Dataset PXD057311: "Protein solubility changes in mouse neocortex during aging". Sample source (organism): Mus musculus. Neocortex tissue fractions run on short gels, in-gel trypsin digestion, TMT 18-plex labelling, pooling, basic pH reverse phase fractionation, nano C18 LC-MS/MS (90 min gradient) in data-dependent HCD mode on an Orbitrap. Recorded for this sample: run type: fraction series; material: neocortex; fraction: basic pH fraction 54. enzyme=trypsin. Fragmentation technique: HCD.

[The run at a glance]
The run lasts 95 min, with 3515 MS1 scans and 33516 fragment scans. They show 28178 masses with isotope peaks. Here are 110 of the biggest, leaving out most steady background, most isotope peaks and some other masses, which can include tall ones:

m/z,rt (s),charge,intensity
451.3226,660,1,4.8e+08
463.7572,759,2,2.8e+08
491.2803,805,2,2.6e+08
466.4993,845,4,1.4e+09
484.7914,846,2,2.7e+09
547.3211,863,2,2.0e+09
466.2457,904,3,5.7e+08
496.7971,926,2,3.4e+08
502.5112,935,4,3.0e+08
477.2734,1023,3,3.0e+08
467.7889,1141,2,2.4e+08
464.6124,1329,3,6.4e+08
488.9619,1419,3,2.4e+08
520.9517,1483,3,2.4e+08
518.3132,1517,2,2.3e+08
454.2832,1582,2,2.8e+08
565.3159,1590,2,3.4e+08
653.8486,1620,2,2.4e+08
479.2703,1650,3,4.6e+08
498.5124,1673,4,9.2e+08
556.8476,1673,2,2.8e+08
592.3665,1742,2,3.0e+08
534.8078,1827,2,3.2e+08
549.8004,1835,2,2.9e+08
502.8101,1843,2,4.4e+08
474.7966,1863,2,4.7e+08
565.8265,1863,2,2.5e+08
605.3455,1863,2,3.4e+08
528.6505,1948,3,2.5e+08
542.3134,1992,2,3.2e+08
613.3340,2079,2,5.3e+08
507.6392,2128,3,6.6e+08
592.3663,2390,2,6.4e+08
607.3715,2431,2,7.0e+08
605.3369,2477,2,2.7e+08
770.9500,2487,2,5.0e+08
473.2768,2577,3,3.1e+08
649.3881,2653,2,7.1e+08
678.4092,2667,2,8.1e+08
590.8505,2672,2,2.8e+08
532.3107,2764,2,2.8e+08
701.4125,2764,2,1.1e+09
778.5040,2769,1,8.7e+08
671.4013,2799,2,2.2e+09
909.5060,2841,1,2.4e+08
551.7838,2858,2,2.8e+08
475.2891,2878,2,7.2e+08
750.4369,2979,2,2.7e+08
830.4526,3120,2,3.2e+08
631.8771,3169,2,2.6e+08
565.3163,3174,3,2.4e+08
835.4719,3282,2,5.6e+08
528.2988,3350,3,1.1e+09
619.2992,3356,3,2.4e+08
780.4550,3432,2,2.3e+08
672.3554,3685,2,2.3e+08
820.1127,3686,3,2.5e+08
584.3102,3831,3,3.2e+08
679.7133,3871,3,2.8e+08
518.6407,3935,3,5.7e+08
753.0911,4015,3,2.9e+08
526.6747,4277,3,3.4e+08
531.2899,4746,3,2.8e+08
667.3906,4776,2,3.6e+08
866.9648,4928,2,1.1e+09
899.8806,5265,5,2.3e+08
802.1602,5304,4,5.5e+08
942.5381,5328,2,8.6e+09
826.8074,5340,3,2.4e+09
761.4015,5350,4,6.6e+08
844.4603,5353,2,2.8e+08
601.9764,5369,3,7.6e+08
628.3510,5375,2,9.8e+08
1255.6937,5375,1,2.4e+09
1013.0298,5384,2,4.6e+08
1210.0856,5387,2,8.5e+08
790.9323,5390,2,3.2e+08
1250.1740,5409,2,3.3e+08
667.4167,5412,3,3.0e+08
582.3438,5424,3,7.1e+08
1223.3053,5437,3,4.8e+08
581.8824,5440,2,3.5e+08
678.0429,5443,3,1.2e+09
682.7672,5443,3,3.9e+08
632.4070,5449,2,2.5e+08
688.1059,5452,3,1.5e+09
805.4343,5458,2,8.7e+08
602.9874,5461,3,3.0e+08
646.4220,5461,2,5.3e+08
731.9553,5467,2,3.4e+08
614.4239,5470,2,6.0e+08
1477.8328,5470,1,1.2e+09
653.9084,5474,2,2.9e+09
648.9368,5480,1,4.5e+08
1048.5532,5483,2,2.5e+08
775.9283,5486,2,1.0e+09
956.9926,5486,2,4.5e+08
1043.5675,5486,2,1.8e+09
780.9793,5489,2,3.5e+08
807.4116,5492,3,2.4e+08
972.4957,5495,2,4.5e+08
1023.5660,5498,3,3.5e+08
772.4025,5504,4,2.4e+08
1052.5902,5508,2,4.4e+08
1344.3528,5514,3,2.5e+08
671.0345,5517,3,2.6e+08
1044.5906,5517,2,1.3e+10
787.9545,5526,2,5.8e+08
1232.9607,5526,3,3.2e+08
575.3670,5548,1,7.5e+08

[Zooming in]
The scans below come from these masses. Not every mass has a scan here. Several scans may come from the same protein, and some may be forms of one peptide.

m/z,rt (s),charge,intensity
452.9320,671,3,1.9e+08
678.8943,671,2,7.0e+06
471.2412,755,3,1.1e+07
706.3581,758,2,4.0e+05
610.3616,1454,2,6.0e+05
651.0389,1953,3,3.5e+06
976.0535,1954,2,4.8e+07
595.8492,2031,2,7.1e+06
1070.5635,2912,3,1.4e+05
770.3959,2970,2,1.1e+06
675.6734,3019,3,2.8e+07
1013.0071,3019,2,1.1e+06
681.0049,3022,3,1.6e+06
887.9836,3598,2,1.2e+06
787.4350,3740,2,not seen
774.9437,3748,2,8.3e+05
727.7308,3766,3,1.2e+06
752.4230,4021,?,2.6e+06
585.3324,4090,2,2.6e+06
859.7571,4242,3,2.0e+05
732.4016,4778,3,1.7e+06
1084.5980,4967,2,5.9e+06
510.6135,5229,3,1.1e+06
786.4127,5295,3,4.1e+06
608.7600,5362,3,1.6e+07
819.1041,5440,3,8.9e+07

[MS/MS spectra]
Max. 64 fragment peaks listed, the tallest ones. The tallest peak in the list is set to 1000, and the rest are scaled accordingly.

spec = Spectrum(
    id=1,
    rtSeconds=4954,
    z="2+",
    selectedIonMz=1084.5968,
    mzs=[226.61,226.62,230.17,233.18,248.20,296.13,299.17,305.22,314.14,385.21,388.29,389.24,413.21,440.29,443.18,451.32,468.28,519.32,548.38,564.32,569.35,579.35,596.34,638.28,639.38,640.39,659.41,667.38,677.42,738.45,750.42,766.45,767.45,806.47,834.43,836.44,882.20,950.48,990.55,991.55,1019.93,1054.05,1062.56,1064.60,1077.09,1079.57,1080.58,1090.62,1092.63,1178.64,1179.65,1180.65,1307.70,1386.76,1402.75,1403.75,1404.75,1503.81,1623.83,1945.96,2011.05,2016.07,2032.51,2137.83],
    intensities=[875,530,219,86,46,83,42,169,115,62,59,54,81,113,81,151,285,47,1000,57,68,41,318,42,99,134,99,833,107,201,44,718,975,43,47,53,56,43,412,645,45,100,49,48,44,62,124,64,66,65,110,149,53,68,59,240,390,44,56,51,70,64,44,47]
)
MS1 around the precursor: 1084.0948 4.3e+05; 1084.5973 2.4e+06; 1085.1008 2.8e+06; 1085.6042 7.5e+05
Match: (tmtpro)-YQAVPSEVPSEEPK(tmtpro)
Confidence in the match: 99%
Identified fragments:
548.38: y2+
667.38: b3+
766.45: b4+
990.55: y6+
596.34: b2+
468.28: b1+
738.45: a4+
305.22: intact tag
451.32: y1+
314.14: internal PSE
440.29: a1+
677.42: y3+
659.41: y3-H2O+
639.38: a3+
296.13: internal PSE-H2O
413.21: internal VPSE
443.18: internal PSEE
1178.64: b8+
1079.57: b7+
1402.75: y10+
806.47: y4+
299.17: internal QAV

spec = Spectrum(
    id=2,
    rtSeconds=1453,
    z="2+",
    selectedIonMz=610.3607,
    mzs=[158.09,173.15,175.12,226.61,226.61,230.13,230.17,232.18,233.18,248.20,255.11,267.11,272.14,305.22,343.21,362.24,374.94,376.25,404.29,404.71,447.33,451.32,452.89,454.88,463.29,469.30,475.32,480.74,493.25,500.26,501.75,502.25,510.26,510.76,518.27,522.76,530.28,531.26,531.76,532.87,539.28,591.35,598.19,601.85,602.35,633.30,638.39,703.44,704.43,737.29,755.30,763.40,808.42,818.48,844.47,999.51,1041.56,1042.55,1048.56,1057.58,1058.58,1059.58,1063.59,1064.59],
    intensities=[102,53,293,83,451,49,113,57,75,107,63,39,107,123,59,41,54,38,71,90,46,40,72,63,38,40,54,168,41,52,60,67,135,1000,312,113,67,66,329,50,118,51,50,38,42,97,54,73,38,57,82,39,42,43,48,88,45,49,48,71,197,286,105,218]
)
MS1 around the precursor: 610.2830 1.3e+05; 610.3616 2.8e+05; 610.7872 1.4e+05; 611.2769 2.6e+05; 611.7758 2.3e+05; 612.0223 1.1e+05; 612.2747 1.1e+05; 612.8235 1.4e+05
Match: (tmtpro)-ASQINQVR
Confidence in the match: 90%
Identified fragments:
175.12: y1+
305.22: intact tag
158.09: y1-NH3+
591.35: b3+
844.47: y7+
818.48: b5+
602.35: parent-NH3++ isotope
704.43: b4+
463.29: b2+
601.85: parent-NH3++
376.25: b1+

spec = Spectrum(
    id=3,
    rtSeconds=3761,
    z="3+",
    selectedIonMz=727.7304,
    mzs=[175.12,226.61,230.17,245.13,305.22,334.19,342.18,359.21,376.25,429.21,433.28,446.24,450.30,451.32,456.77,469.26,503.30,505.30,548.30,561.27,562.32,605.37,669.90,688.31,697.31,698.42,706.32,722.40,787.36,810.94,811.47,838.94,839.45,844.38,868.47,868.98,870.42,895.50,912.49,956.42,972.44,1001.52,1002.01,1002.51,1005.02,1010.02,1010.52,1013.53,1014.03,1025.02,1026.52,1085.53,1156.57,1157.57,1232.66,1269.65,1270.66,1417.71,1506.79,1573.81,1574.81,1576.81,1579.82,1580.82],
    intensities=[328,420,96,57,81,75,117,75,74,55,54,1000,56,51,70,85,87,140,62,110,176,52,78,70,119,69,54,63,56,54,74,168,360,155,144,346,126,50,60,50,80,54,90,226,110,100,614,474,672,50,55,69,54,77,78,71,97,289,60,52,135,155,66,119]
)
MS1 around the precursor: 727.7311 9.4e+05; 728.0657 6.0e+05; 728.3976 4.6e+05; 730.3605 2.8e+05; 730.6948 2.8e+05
Match: (tmtpro)-AEGPPRLAIQGPEDSPSR
Confidence in the match: 99%
Identified fragments:
446.24: y4+
175.12: y1+
562.32: b3+
838.94: y16++
844.38: y8+
868.47: b14++
505.30: b2+
342.18: y3-NH3+
561.27: y5+
1270.66: y12+ isotope
305.22: intact tag
972.44: y9+
1157.57: y11+ isotope
359.21: y3+
376.25: b1+
1269.65: y12+
456.77: b6++
1085.53: y10+
245.13: y2-NH3+
787.36: y7+
429.21: y4-NH3+
1156.57: y11+
605.37: b9++
895.50: b6-NH3+

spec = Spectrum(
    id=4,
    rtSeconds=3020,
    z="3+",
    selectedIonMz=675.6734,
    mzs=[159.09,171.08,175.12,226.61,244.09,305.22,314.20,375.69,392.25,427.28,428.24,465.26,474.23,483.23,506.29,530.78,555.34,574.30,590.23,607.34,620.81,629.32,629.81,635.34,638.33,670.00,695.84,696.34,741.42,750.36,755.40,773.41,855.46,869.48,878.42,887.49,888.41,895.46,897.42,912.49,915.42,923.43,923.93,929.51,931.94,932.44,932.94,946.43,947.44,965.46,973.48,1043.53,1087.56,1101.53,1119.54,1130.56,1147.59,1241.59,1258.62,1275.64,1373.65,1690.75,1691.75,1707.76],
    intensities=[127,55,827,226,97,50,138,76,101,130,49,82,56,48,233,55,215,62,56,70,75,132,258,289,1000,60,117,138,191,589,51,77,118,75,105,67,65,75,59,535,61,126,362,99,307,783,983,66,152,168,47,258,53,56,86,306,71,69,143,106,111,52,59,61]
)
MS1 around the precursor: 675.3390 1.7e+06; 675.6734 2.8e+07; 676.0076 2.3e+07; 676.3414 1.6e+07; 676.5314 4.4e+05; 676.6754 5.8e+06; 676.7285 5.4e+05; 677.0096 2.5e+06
Match: (tmtpro)-SNEDQSMGNWQIRR
Confidence in the match: 99%
Identified fragments:
638.33: y10++
175.12: y1+
750.36: b4+
912.49: y7-NH3+
1130.56: y9-NH3+
635.34: b3+
629.81: y10-NH3++
1043.53: y8-NH3+
506.29: b2+
555.34: y4-NH3+
741.42: y5-NH3+
965.46: b6+
947.44: b6-H2O+
1258.62: y10-NH3+
314.20: y2-NH3+
696.34: y11++ isotope
629.32: y10-H2O++
427.28: y3-NH3+
159.09: Imm-W
855.46: y6-NH3+
695.84: y11++
1373.65: y11-NH3+
1275.64: y10+
878.42: b5+
392.25: b1+
929.51: y7+
244.09: internal NE
465.26: y7++
1147.59: y9+
607.34: a3+
574.30: y9++
670.00: parent-NH3+++
530.78: y8++
305.22: intact tag
428.24: y6-NH3++

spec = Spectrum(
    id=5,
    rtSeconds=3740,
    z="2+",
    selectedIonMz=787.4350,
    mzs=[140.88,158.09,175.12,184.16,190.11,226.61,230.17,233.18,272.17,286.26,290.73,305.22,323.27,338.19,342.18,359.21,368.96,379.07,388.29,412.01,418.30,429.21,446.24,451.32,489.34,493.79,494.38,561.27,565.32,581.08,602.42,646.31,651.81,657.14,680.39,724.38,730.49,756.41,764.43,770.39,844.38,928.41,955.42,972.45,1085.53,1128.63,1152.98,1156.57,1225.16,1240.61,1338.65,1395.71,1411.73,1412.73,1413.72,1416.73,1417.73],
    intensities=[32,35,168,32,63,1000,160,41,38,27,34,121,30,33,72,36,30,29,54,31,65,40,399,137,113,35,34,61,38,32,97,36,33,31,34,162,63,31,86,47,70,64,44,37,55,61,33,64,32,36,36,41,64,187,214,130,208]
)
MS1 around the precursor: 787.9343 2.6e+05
Compared with scan 3, the neutral mass is about 607.31 Da lighter. Recurring here: that scan's y1+, y3+, y4+, y5+, y8+, y9+, y10+ and y11+.
Match: (tmtpro)-LAIQGPEDSPSR
Confidence in the match: 99%
Identified fragments:
446.24: y4+
175.12: y1+
305.22: intact tag
489.34: b2+
602.42: b3+
342.18: y3-NH3+
844.38: y8+
418.30: b1+
1156.57: y11+
730.49: b4+
561.27: y5+
1128.63: b8+
1085.53: y10+
955.42: y9-NH3+
429.21: y4-NH3+
972.45: y9+
359.21: y3+
158.09: y1-NH3+

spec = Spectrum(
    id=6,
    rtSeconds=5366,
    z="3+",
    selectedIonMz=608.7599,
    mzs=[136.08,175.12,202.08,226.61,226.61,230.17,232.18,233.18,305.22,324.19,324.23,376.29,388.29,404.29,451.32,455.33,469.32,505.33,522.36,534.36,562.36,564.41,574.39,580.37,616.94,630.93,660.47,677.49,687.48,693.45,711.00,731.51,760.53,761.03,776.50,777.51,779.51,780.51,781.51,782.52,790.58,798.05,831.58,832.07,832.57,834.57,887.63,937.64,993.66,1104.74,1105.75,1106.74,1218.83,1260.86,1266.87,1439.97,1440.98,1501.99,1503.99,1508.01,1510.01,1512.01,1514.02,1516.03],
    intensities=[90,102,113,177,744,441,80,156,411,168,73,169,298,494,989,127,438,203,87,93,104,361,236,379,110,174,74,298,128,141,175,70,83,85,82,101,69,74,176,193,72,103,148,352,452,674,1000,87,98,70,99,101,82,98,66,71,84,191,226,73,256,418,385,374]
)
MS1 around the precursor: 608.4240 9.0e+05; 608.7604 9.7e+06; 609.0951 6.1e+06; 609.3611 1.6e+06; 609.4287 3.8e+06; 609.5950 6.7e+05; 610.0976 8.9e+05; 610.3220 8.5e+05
Match: (tmtpro)-VTK(tmtpro)PLLLK(tmtpro)
Confidence in the match: 99%
Identified fragments:
887.63: y5+
451.32: y1+
404.29: b1+
469.32: b3++
305.22: intact tag
564.41: y2+
677.49: y3+
574.39: b5++
505.33: b2+
711.00: y7++
630.93: b6++
376.29: a1+
687.48: b7++
1260.86: b6+
937.64: b3+
660.47: y6++
324.23: internal PLL
790.58: y4+

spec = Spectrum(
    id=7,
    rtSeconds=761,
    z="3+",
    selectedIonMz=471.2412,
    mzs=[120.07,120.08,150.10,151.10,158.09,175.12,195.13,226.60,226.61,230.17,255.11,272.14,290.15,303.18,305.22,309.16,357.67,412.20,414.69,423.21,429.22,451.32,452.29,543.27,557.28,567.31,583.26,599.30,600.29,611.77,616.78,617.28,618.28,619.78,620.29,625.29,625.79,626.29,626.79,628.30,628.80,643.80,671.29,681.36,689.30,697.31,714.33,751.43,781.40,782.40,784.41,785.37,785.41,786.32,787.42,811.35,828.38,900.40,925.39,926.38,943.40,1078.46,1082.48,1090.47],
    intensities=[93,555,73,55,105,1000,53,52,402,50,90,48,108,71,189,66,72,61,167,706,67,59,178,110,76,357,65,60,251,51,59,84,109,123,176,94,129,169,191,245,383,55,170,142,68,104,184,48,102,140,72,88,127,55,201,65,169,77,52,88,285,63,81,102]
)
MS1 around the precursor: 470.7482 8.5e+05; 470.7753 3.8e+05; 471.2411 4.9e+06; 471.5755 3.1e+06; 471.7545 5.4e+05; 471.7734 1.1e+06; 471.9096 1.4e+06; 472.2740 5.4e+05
Match: (tmtpro)-FDNNGNRDR
Confidence in the match: 99%
Identified fragments:
175.12: y1+
423.21: y7++
120.08: Imm-F
567.31: b2+
943.40: y8-NH3+
600.29: y5-NH3+
305.22: intact tag
714.33: y6-NH3+
452.29: b1+
828.38: y7-NH3+
414.69: y7-NH3++
681.36: b3+
543.27: y4-NH3+
290.15: y2+
158.09: y1-NH3+
357.67: y6-NH3++
429.22: y3-NH3+
309.16: y5++
599.30: y5-H2O+
272.14: y2-H2O+

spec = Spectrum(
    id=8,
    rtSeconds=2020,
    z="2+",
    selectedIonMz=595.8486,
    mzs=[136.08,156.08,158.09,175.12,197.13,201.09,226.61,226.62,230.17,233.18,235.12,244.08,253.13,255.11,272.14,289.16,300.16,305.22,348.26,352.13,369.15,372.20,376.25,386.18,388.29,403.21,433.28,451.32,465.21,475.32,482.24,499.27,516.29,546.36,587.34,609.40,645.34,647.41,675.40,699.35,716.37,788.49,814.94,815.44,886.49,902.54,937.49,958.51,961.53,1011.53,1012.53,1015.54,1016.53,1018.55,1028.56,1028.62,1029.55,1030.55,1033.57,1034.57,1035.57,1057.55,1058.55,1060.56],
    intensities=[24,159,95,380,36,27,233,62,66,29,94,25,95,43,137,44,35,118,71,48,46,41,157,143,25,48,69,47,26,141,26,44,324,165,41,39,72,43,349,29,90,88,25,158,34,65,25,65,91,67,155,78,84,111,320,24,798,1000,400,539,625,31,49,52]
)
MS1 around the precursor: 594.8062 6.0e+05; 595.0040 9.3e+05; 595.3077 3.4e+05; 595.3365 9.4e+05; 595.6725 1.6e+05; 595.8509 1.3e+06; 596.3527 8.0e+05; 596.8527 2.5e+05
Match: (tmtpro)-AVAELNNR
Confidence in the match: 99%
Identified fragments:
175.12: y1+
675.40: b4+
516.29: y4+
546.36: b3+
815.44: y7+
376.25: b1+
386.18: y3-NH3+
475.32: b2+
272.14: y2-NH3+
305.22: intact tag
158.09: y1-NH3+
716.37: y6+
788.49: b5+
645.34: y5+
348.26: a1+
902.54: b6+
403.21: y3+
289.16: y2+
499.27: y4-NH3+
647.41: a4+
587.34: parent-NH3++
300.16: internal VAE
699.35: y6-NH3+

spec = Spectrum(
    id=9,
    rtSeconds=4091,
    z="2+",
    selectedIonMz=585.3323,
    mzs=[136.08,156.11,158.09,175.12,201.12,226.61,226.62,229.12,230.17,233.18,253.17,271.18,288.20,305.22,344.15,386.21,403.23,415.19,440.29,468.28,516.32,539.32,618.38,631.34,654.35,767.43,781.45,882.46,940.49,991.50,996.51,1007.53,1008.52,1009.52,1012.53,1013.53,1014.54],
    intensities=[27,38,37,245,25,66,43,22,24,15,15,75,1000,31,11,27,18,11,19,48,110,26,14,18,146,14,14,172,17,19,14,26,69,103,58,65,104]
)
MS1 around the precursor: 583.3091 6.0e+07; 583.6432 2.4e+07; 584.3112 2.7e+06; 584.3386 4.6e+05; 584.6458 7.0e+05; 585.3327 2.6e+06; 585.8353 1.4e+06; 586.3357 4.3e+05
Match: (tmtpro)-YADIDIR
Confidence in the match: 99%
Identified fragments:
288.20: y2+
175.12: y1+
882.46: b5+
654.35: b3+
516.32: y4+
271.18: y2-NH3+
468.28: b1+
158.09: y1-NH3+
305.22: intact tag
386.21: y3-NH3+
136.08: Imm-Y
539.32: b2+
201.12: internal DI-CO
229.12: internal DI
440.29: a1+
403.23: y3+
631.34: y5+
767.43: b4+
415.19: internal ADID
344.15: internal DID

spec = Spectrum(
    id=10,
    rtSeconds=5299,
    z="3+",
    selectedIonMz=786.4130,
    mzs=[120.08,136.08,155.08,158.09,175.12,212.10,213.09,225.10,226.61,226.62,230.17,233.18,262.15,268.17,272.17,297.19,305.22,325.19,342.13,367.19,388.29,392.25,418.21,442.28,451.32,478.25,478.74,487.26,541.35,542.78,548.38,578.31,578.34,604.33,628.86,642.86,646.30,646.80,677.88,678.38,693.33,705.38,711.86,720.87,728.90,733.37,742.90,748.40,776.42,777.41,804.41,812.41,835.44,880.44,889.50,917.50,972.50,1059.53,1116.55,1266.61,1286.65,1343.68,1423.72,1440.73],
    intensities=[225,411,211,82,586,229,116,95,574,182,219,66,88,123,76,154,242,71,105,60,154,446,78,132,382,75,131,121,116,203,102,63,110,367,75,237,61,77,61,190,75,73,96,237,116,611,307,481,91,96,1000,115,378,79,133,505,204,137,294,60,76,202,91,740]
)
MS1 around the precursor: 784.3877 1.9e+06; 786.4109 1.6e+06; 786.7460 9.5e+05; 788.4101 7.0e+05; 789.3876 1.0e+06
Match: (tmtpro)-SPDEALPGGLGSHSPYALER
Confidence in the match: 99%
Identified fragments:
804.41: b5+
1440.73: y14+
733.37: b4+
175.12: y1+
917.50: b6+
748.40: y6+
392.25: b1+
136.08: Imm-Y
835.44: y7+
604.33: b3+
1116.55: y10+
305.22: intact tag
720.87: y14++
212.10: internal PGG
155.08: internal PG
972.50: y8+
1343.68: y13+
1059.53: y9+
889.50: a6+
268.17: internal LPG
213.09: internal PD
342.13: internal PDE
777.41: y15++
711.86: y14-H2O++
225.10: internal SH
1423.72: y14-NH3+
776.42: a5+
158.09: y1-NH3+
1286.65: y12+
705.38: a4+
325.19: internal LPGG

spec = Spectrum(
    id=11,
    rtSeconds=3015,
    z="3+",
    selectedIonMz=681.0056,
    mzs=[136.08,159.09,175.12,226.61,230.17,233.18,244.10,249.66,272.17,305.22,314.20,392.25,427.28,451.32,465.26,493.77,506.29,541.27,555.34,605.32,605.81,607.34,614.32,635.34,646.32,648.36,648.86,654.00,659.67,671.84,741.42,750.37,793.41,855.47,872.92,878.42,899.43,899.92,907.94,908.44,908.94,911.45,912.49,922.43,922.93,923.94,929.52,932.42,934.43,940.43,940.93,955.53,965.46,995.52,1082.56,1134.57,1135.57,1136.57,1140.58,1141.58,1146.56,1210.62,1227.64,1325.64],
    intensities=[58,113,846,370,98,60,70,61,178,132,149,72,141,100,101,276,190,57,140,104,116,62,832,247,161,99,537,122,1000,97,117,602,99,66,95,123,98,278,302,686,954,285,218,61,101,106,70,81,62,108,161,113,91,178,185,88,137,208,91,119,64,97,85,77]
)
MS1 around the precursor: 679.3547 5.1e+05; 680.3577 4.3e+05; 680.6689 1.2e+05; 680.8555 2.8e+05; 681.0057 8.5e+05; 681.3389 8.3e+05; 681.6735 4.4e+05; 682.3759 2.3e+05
Against scan 4, this peptide measures about 16.00 Da heavier. Shared peaks include scan 4's b2+, b3+, b4+, b5+, b6+, y1+, y7+ and y7++. Moved by the same mass, divided by the ion's charge: that scan's y10++ to 646.32.
Match: (tmtpro)-SNEDQSM(ox)GNWQIRR
Confidence in the match: 99%
Identified fragments:
659.67: parent-CH4SO+++
175.12: y1+
614.32: y10-CH4SO++
750.37: b4+
635.34: b3+
912.49: y7-NH3+
506.29: b2+
646.32: y10++
314.20: y2-NH3+
427.28: y3-NH3+
555.34: y4-NH3+
305.22: intact tag
878.42: b5+
741.42: y5-NH3+
159.09: Imm-W
465.26: y7++
965.46: b6+
1227.64: y10-CH4SO+
392.25: b1+
929.52: y7+
855.47: y6-NH3+
1146.56: y9-NH3+
607.34: a3+

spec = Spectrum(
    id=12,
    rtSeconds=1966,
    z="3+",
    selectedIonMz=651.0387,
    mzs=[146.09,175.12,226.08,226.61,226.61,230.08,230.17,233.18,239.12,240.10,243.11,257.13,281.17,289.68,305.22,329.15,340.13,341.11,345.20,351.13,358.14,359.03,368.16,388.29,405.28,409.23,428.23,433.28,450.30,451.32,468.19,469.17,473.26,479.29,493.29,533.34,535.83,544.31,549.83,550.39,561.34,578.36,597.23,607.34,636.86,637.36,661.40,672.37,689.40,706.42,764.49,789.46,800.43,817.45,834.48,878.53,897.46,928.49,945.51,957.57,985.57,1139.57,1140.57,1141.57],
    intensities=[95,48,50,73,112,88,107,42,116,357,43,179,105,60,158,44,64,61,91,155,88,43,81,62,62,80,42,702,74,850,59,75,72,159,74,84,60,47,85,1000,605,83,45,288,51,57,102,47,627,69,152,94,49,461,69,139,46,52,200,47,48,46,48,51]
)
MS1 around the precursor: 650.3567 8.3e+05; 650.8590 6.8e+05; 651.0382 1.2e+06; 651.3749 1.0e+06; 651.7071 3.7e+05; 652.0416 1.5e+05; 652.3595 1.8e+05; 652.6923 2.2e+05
Match: (tmtpro)-QQQQQQNDVVK(tmtpro)
Confidence in the match: 99%
Identified fragments:
550.39: y2+
451.32: y1+
433.28: b1+
689.40: b3+
561.34: b2+
817.45: b4+
945.51: b5+
257.13: internal QQ
305.22: intact tag
764.49: y4+
878.53: y5+
661.40: a3+
789.46: a4+
358.14: internal QND
230.08: internal ND
533.34: a2+
405.28: a1+
928.49: b5-NH3+
800.43: b4-NH3+
544.31: b2-NH3+
672.37: b3-NH3+
329.15: internal NDV
243.11: internal QN

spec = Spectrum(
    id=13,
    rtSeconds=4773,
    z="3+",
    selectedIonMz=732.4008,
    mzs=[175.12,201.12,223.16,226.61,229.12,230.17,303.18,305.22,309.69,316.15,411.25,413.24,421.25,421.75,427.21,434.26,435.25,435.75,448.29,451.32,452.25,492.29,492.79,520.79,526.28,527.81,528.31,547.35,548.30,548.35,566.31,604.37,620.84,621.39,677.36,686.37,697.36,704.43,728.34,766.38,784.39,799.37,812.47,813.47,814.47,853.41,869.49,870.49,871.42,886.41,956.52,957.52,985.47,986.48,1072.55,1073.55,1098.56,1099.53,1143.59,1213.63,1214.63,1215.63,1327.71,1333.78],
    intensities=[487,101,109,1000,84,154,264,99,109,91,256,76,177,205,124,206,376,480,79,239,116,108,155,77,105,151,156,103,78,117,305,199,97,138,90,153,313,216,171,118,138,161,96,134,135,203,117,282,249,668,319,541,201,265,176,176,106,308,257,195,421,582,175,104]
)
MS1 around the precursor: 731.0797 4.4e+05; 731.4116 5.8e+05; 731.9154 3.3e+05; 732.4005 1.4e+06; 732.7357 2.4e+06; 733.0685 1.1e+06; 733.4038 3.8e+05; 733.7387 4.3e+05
Match: (tmtpro)-ELGQHLAADSGPGLIEQR
Confidence in the match: 98%
Identified fragments:
175.12: y1+
435.25: b5++
956.52: y9+
303.18: y2+
434.26: b1+
604.37: b3+
1213.63: y12+
869.49: b5+
547.35: b2+
305.22: intact tag
812.47: y7+
Likely also present: (tmtpro)-SSSMSSIDLVSASDDVHR [z=3] - y3+ 411.25, y4+ 526.28, b3+ 566.31, b4+ 697.36, y6+ 728.34, b5+ 784.39, y7+ 799.37, b6+ 871.42, y8+ 886.41, y9+ 985.47, y10+ 1098.56, b8+ 1099.53

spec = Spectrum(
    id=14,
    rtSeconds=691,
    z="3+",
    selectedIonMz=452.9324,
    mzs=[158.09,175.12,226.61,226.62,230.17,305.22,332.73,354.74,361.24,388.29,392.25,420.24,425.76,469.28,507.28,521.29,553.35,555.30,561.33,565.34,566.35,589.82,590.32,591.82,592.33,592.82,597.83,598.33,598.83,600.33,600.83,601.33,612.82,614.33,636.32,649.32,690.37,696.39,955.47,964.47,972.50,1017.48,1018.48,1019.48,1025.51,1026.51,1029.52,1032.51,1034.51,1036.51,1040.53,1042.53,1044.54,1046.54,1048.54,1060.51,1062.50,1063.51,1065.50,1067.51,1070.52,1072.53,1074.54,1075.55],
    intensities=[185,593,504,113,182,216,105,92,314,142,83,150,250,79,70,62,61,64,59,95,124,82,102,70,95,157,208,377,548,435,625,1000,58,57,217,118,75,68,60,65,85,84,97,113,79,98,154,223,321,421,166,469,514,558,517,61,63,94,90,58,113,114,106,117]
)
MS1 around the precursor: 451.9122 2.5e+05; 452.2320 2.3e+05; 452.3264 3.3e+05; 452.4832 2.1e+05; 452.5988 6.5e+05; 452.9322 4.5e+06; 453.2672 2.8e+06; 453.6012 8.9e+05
Match: (tmtpro)-SEDGK(tmtpro)GR
Confidence in the match: 85%
Lower-ranked matches: (tmtpro)-SDGEGK(tmtpro)R (5%)
The fragments do not clearly separate these candidates.
Identified fragments (best match):
175.12: y1+
361.24: y4++
636.32: b3+
305.22: intact tag
158.09: y1-NH3+
332.73: y3++
392.25: b1+
521.29: b2+

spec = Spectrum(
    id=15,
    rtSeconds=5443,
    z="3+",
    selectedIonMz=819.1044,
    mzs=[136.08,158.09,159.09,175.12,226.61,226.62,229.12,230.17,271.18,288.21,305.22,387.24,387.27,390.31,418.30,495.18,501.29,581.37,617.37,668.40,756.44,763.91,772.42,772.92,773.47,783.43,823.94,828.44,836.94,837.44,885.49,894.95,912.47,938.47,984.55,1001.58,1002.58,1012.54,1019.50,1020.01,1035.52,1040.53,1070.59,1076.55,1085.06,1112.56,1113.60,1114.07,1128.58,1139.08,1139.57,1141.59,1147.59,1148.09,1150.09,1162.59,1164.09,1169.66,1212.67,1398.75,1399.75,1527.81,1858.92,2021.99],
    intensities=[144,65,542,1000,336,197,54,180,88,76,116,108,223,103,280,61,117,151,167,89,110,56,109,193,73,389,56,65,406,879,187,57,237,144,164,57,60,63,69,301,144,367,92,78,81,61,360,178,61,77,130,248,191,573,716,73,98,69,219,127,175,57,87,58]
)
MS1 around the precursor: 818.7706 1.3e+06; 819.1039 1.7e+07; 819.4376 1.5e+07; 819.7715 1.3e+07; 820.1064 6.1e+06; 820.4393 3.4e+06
Match: (tmtpro)-LYSDEQWVEVERTEVLR
Confidence in the match: 99%
Identified fragments:
175.12: y1+
159.09: Imm-W
836.94: y13++
783.43: b4+
1040.53: b6+
1113.60: y9-NH3+
418.30: b1+
912.47: b5+
387.27: y3+
1212.67: y10-NH3+
772.92: y12++ isotope
885.49: y7-NH3+
1399.75: y11-NH3+ isotope
617.37: y5+
984.55: y8-NH3+
581.37: b2+
136.08: Imm-Y
1398.75: y11-NH3+
501.29: y8++
305.22: intact tag
756.44: y6-NH3+
772.42: y12++
387.24: y6++
390.31: a1+
668.40: b3+
271.18: y2-NH3+
288.21: y2+
773.47: y6+
1019.50: y16++
158.09: y1-NH3+
1012.54: a6+
495.18: internal YSDE
1002.58: y8+ isotope
1001.58: y8+
763.91: y12-NH3++
229.12: internal VE

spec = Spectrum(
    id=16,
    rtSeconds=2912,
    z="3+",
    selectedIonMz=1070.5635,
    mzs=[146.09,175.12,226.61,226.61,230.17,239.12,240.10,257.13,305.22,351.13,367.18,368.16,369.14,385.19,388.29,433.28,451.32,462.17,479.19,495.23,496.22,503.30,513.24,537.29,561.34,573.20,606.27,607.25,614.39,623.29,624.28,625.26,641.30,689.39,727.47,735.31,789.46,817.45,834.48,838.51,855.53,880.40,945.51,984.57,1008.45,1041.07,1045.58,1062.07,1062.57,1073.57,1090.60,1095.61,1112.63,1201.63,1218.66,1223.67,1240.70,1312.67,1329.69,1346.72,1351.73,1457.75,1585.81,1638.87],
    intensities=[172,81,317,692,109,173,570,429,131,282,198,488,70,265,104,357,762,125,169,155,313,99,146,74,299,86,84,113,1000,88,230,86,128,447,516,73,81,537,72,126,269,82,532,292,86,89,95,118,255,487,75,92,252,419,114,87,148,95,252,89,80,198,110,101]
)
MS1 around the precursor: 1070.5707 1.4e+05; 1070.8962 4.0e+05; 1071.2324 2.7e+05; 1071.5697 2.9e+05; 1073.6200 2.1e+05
Match: (tmtpro)-QQQQQQQQQQQQQQQEQLYK(tmtpro)
Confidence in the match: 99%
Identified fragments:
614.39: y2+
451.32: y1+
817.45: b4+
945.51: b5+
727.47: y3+
1073.57: b6+
689.39: b3+
257.13: internal QQ
1201.63: b7+
433.28: b1+
561.34: b2+
984.57: y5+
855.53: y4+
385.19: internal QQQ
1112.63: y6+
1329.69: b8+
1457.75: b9+
1240.70: y7+
513.24: internal QQQQ
305.22: intact tag
838.51: y4-NH3+
1585.81: b10+
1045.58: a6+
1312.67: b8-NH3+
1095.61: y6-NH3+
1223.67: y7-NH3+
789.46: a4+
1351.73: y8-NH3+

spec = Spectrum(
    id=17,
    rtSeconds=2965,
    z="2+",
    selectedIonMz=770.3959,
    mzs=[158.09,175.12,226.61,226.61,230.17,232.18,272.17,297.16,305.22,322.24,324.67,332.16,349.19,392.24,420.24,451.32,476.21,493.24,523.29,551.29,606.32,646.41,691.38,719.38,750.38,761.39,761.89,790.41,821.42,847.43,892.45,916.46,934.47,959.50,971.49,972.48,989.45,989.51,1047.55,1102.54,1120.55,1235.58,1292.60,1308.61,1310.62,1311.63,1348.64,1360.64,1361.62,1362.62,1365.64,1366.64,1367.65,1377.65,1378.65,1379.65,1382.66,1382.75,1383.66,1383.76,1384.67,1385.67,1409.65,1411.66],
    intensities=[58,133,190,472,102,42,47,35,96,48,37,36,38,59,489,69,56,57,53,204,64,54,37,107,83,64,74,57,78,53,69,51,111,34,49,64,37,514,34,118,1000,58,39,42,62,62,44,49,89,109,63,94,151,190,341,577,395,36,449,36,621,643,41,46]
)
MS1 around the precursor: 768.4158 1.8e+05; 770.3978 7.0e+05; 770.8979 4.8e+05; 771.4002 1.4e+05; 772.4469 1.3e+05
Match: (tmtpro)-DMPAAGSLGSSSR
Confidence in the match: 99%
Identified fragments:
1120.55: y12+
989.51: y11+
420.24: b1+
551.29: b2+
175.12: y1+
1102.54: y12-H2O+
934.47: b7+
719.38: b4+
305.22: intact tag
750.38: y8+
821.42: y9+
761.89: parent-H2O++ isotope
892.45: y10+
606.32: y6+
761.39: parent-H2O++
972.48: y11-NH3+
158.09: y1-NH3+
493.24: y5+
790.41: b5+
476.21: y5-NH3+
523.29: a2+
847.43: b6+
916.46: b7-H2O+
971.49: y11-H2O+
349.19: y3+
691.38: a4+
332.16: y3-NH3+
297.16: internal PAAG
1047.55: b8+

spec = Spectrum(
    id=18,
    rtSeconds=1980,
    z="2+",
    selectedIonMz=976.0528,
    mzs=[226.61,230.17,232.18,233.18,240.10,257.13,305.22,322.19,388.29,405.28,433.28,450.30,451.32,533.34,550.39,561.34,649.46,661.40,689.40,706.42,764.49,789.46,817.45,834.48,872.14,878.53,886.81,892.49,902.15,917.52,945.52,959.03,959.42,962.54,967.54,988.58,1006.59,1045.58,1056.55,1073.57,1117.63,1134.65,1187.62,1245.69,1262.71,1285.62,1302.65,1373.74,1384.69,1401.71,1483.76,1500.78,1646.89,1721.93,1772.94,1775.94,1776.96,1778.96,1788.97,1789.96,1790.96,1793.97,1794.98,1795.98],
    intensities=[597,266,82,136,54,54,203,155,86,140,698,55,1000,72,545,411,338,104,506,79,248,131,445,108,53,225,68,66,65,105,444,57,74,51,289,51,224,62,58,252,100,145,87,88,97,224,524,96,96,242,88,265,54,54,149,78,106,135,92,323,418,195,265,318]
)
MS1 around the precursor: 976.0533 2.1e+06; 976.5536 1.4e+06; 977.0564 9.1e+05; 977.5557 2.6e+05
Same neutral mass as scan 12, at another charge and at about the same time. The peaks in common include scan 12's b2+, b3+, b4+, b5+, y1+, y2+, y4+ and y5+.
Match: (tmtpro)-QQQQQQNDVVK(tmtpro)
Confidence in the match: 99%
Identified fragments:
451.32: y1+
433.28: b1+
550.39: y2+
1302.65: b8+
689.40: b3+
817.45: b4+
945.52: b5+
561.34: b2+
649.46: y3+
967.54: parent-NH3++
1500.78: b10+
1073.57: b6+
764.49: y4+
1401.71: b9+
878.53: y5+
1285.62: b8-NH3+
1006.59: y6+
305.22: intact tag
1134.65: y7+
405.28: a1+
789.46: a4+
917.52: a5+
661.40: a3+
1117.63: y7-NH3+
1262.71: y8+
1373.74: y9-NH3+
1384.69: b9-NH3+
1245.69: y8-NH3+
1483.76: b10-NH3+
1187.62: b7+
533.34: a2+
1045.58: a6+
1056.55: b6-NH3+
257.13: internal QQ
988.58: y6-H2O+

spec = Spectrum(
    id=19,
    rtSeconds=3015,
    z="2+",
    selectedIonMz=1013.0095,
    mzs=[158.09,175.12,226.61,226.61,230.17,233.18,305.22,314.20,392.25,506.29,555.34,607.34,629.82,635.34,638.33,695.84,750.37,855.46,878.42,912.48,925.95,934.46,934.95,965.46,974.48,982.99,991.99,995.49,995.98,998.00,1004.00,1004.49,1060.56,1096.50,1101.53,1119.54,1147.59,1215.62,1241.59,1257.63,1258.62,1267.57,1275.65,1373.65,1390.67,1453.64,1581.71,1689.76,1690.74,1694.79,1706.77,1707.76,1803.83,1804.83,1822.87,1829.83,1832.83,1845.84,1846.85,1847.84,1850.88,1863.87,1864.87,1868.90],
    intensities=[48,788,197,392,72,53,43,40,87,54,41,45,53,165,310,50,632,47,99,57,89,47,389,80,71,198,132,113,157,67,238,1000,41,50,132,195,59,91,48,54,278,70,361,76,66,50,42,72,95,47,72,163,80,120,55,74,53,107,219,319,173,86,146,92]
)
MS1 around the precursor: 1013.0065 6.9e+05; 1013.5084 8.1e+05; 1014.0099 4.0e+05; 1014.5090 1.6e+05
The same neutral mass as scan 4, in a different charge state and at about the same time. The peaks in common include scan 4's b4+, b5+, b6+, y1+, y9+, y10+, y10++ and y11++.
Match: (tmtpro)-SNEDQSMGNWQIRR
Confidence in the match: 99%
Identified fragments:
1004.49: parent-NH3++
175.12: y1+
750.37: b4+
1275.65: y10+
638.33: y10++
1258.62: y10-NH3+
1004.00: parent-H2O++
1850.88: b13+
635.34: b3+
878.42: b5+
925.95: b13++
392.25: b1+
965.46: b6+
1373.65: y11-NH3+
1267.57: b9+
1390.67: y11+
1147.59: y9+
912.48: y7-NH3+
506.29: b2+
1257.63: y10-H2O+
629.82: y10-NH3++
1096.50: b7+
695.84: y11++
1453.64: b10+
158.09: y1-NH3+
855.46: y6-NH3+
1694.79: b12+
607.34: a3+
305.22: intact tag
1581.71: b11+
1060.56: y8+
555.34: y4-NH3+
314.20: y2-NH3+

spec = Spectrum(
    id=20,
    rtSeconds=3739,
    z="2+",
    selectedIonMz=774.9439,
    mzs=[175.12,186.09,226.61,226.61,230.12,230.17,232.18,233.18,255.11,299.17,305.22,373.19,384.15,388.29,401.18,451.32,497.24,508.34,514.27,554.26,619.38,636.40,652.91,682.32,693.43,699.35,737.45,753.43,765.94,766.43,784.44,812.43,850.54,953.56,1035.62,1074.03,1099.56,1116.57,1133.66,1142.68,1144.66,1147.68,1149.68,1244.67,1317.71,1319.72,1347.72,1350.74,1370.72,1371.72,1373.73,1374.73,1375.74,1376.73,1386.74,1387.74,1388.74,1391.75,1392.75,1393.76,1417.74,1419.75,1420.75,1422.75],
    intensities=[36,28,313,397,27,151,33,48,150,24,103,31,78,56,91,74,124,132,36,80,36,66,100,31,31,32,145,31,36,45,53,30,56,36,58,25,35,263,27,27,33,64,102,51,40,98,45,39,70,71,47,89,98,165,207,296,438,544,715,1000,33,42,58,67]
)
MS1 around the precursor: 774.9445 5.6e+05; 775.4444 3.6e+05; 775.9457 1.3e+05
Match: (ac)-SDRLGQITQGK(tmtpro)
Confidence in the match: 99%
Identified fragments:
737.45: y4+
508.34: y2+
497.24: b4-NH3+
305.22: intact tag
652.91: y9++
401.18: b3+
554.26: b5-NH3+
384.15: b3-NH3+
451.32: y1+
636.40: y3+
1035.62: y7+
850.54: y5+
784.44: a7+
766.43: parent-NH3++
514.27: b4+
619.38: y3-NH3+
765.94: parent-H2O++
699.35: b6+
682.32: b6-NH3+
373.19: a3+
812.43: b7+

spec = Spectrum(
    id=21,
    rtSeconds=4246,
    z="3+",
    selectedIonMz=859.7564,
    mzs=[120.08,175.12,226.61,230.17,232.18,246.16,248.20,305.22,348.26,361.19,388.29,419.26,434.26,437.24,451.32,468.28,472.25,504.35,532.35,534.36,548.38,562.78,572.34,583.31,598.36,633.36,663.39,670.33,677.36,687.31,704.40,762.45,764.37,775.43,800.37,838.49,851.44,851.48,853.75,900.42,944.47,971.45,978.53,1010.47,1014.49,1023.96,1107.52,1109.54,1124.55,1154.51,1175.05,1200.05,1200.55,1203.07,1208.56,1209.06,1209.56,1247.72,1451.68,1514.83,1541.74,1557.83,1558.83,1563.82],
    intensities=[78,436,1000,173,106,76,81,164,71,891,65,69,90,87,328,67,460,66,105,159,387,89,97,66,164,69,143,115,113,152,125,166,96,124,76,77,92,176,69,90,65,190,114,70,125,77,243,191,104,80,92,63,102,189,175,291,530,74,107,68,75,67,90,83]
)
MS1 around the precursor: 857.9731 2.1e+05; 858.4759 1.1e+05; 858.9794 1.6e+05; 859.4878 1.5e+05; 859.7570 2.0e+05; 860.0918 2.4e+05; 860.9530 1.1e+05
Match: (tmtpro)-GGLMVSEMESQPPSRGPGDGER
Confidence in the match: 90%
Identified fragments:
361.19: y3+
175.12: y1+
1107.52: y11-NH3+
762.45: b5+
305.22: intact tag
687.31: y7+
663.39: b4+
1014.49: b17-NH3++
670.33: y13++
978.53: b7+
532.35: b3+
1124.55: y11+
562.78: y11++
800.37: y15++
1010.47: y10-NH3+
419.26: b2+
853.75: parent-H2O+++
504.35: a3+

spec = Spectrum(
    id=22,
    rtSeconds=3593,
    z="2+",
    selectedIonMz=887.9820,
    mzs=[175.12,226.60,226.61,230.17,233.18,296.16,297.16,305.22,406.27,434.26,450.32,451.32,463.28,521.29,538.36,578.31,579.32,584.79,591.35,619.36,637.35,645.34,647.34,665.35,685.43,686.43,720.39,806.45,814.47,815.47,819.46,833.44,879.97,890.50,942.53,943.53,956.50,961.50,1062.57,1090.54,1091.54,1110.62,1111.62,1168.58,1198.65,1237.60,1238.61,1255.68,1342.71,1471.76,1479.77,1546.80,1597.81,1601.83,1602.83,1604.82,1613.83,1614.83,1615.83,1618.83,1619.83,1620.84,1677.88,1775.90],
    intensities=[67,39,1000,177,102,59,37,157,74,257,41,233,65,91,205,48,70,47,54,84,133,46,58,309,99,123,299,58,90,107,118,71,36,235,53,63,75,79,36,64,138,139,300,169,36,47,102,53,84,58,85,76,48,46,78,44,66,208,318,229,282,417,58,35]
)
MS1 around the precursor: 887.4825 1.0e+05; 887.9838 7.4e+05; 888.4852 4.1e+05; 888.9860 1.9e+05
Match: (tmtpro)-ESGSPAQEFSK(tmtpro)
Confidence in the match: 99%
Identified fragments:
665.35: b4+
434.26: b1+
451.32: y1+
538.36: y2+
305.22: intact tag
1110.62: y7+
637.35: a4+
685.43: y3+
521.29: b2+
814.47: y4+
961.50: b7+
406.27: a1+
833.44: b6+
1090.54: b8+
943.53: y5+ isotope
647.34: b4-H2O+
942.53: y5+
578.31: b3+
1237.60: b9+
297.16: internal PAQ

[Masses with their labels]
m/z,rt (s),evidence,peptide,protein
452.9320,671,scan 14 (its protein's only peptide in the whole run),(tmtpro)-SEDGK(tmtpro)GR,Sema4d (rests on one peptide)
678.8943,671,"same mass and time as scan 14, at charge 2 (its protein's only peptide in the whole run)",(tmtpro)-SEDGK(tmtpro)GR,Sema4d (rests on one peptide)
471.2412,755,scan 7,(tmtpro)-FDNNGNRDR,Prkcb
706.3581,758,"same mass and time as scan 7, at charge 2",(tmtpro)-FDNNGNRDR,Prkcb
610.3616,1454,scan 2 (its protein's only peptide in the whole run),(tmtpro)-ASQINQVR,C2cd3 (rests on one peptide)
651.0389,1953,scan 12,(tmtpro)-QQQQQQNDVVK(tmtpro),Rab35
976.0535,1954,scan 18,(tmtpro)-QQQQQQNDVVK(tmtpro),Rab35
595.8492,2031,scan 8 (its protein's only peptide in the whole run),(tmtpro)-AVAELNNR,U2af1l4 (rests on one peptide)
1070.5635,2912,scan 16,(tmtpro)-QQQQQQQQQQQQQQQEQLYK(tmtpro),Prrc2b
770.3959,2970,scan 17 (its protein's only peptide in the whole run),(tmtpro)-DMPAAGSLGSSSR,Fat1 (rests on one peptide)
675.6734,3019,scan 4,(tmtpro)-SNEDQSMGNWQIRR,Lmna
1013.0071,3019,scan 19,(tmtpro)-SNEDQSMGNWQIRR,Lmna
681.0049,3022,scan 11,(tmtpro)-SNEDQSM(ox)GNWQIRR,Lmna
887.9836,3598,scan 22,(tmtpro)-ESGSPAQEFSK(tmtpro),Prrc2b
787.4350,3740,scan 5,(tmtpro)-LAIQGPEDSPSR,Mlf2
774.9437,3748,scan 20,(ac)-SDRLGQITQGK(tmtpro),Prrc2b
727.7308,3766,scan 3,(tmtpro)-AEGPPRLAIQGPEDSPSR,Mlf2
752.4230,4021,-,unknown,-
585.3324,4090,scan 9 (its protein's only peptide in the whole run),(tmtpro)-YADIDIR,Kidins220 (rests on one peptide)
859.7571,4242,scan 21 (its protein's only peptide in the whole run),(tmtpro)-GGLMVSEMESQPPSRGPGDGER,Prpf40a (rests on one peptide)
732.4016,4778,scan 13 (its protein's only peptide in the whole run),(tmtpro)-ELGQHLAADSGPGLIEQR,Gtpbp8 (rests on one peptide)
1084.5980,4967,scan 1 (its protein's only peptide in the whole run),(tmtpro)-YQAVPSEVPSEEPK(tmtpro),Eif2a (rests on one peptide)
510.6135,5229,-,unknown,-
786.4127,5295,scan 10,(tmtpro)-SPDEALPGGLGSHSPYALER,Prrc2b
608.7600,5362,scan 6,(tmtpro)-VTK(tmtpro)PLLLK(tmtpro),Cpne6
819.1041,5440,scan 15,(tmtpro)-LYSDEQWVEVERTEVLR,Cpne6

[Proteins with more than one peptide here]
- Scans 3 and 5: 2 peptides of Myeloid leukemia factor 2 (Mlf2, Q99KX1). These scans cover residues 223-240 of its 247 residues.
- Scans 6 and 15: 2 peptides of Copine-6 (Cpne6, Q9Z140). These scans cover residues 48-64 and 123-130 of its 557 residues.
- Scans 10, 16, 20 and 22: 4 peptides of Protein PRRC2B (Prrc2b, Q7TPM1). These scans cover residues 2-12, 618-628, 640-659 and 793-812 of its 1486 residues.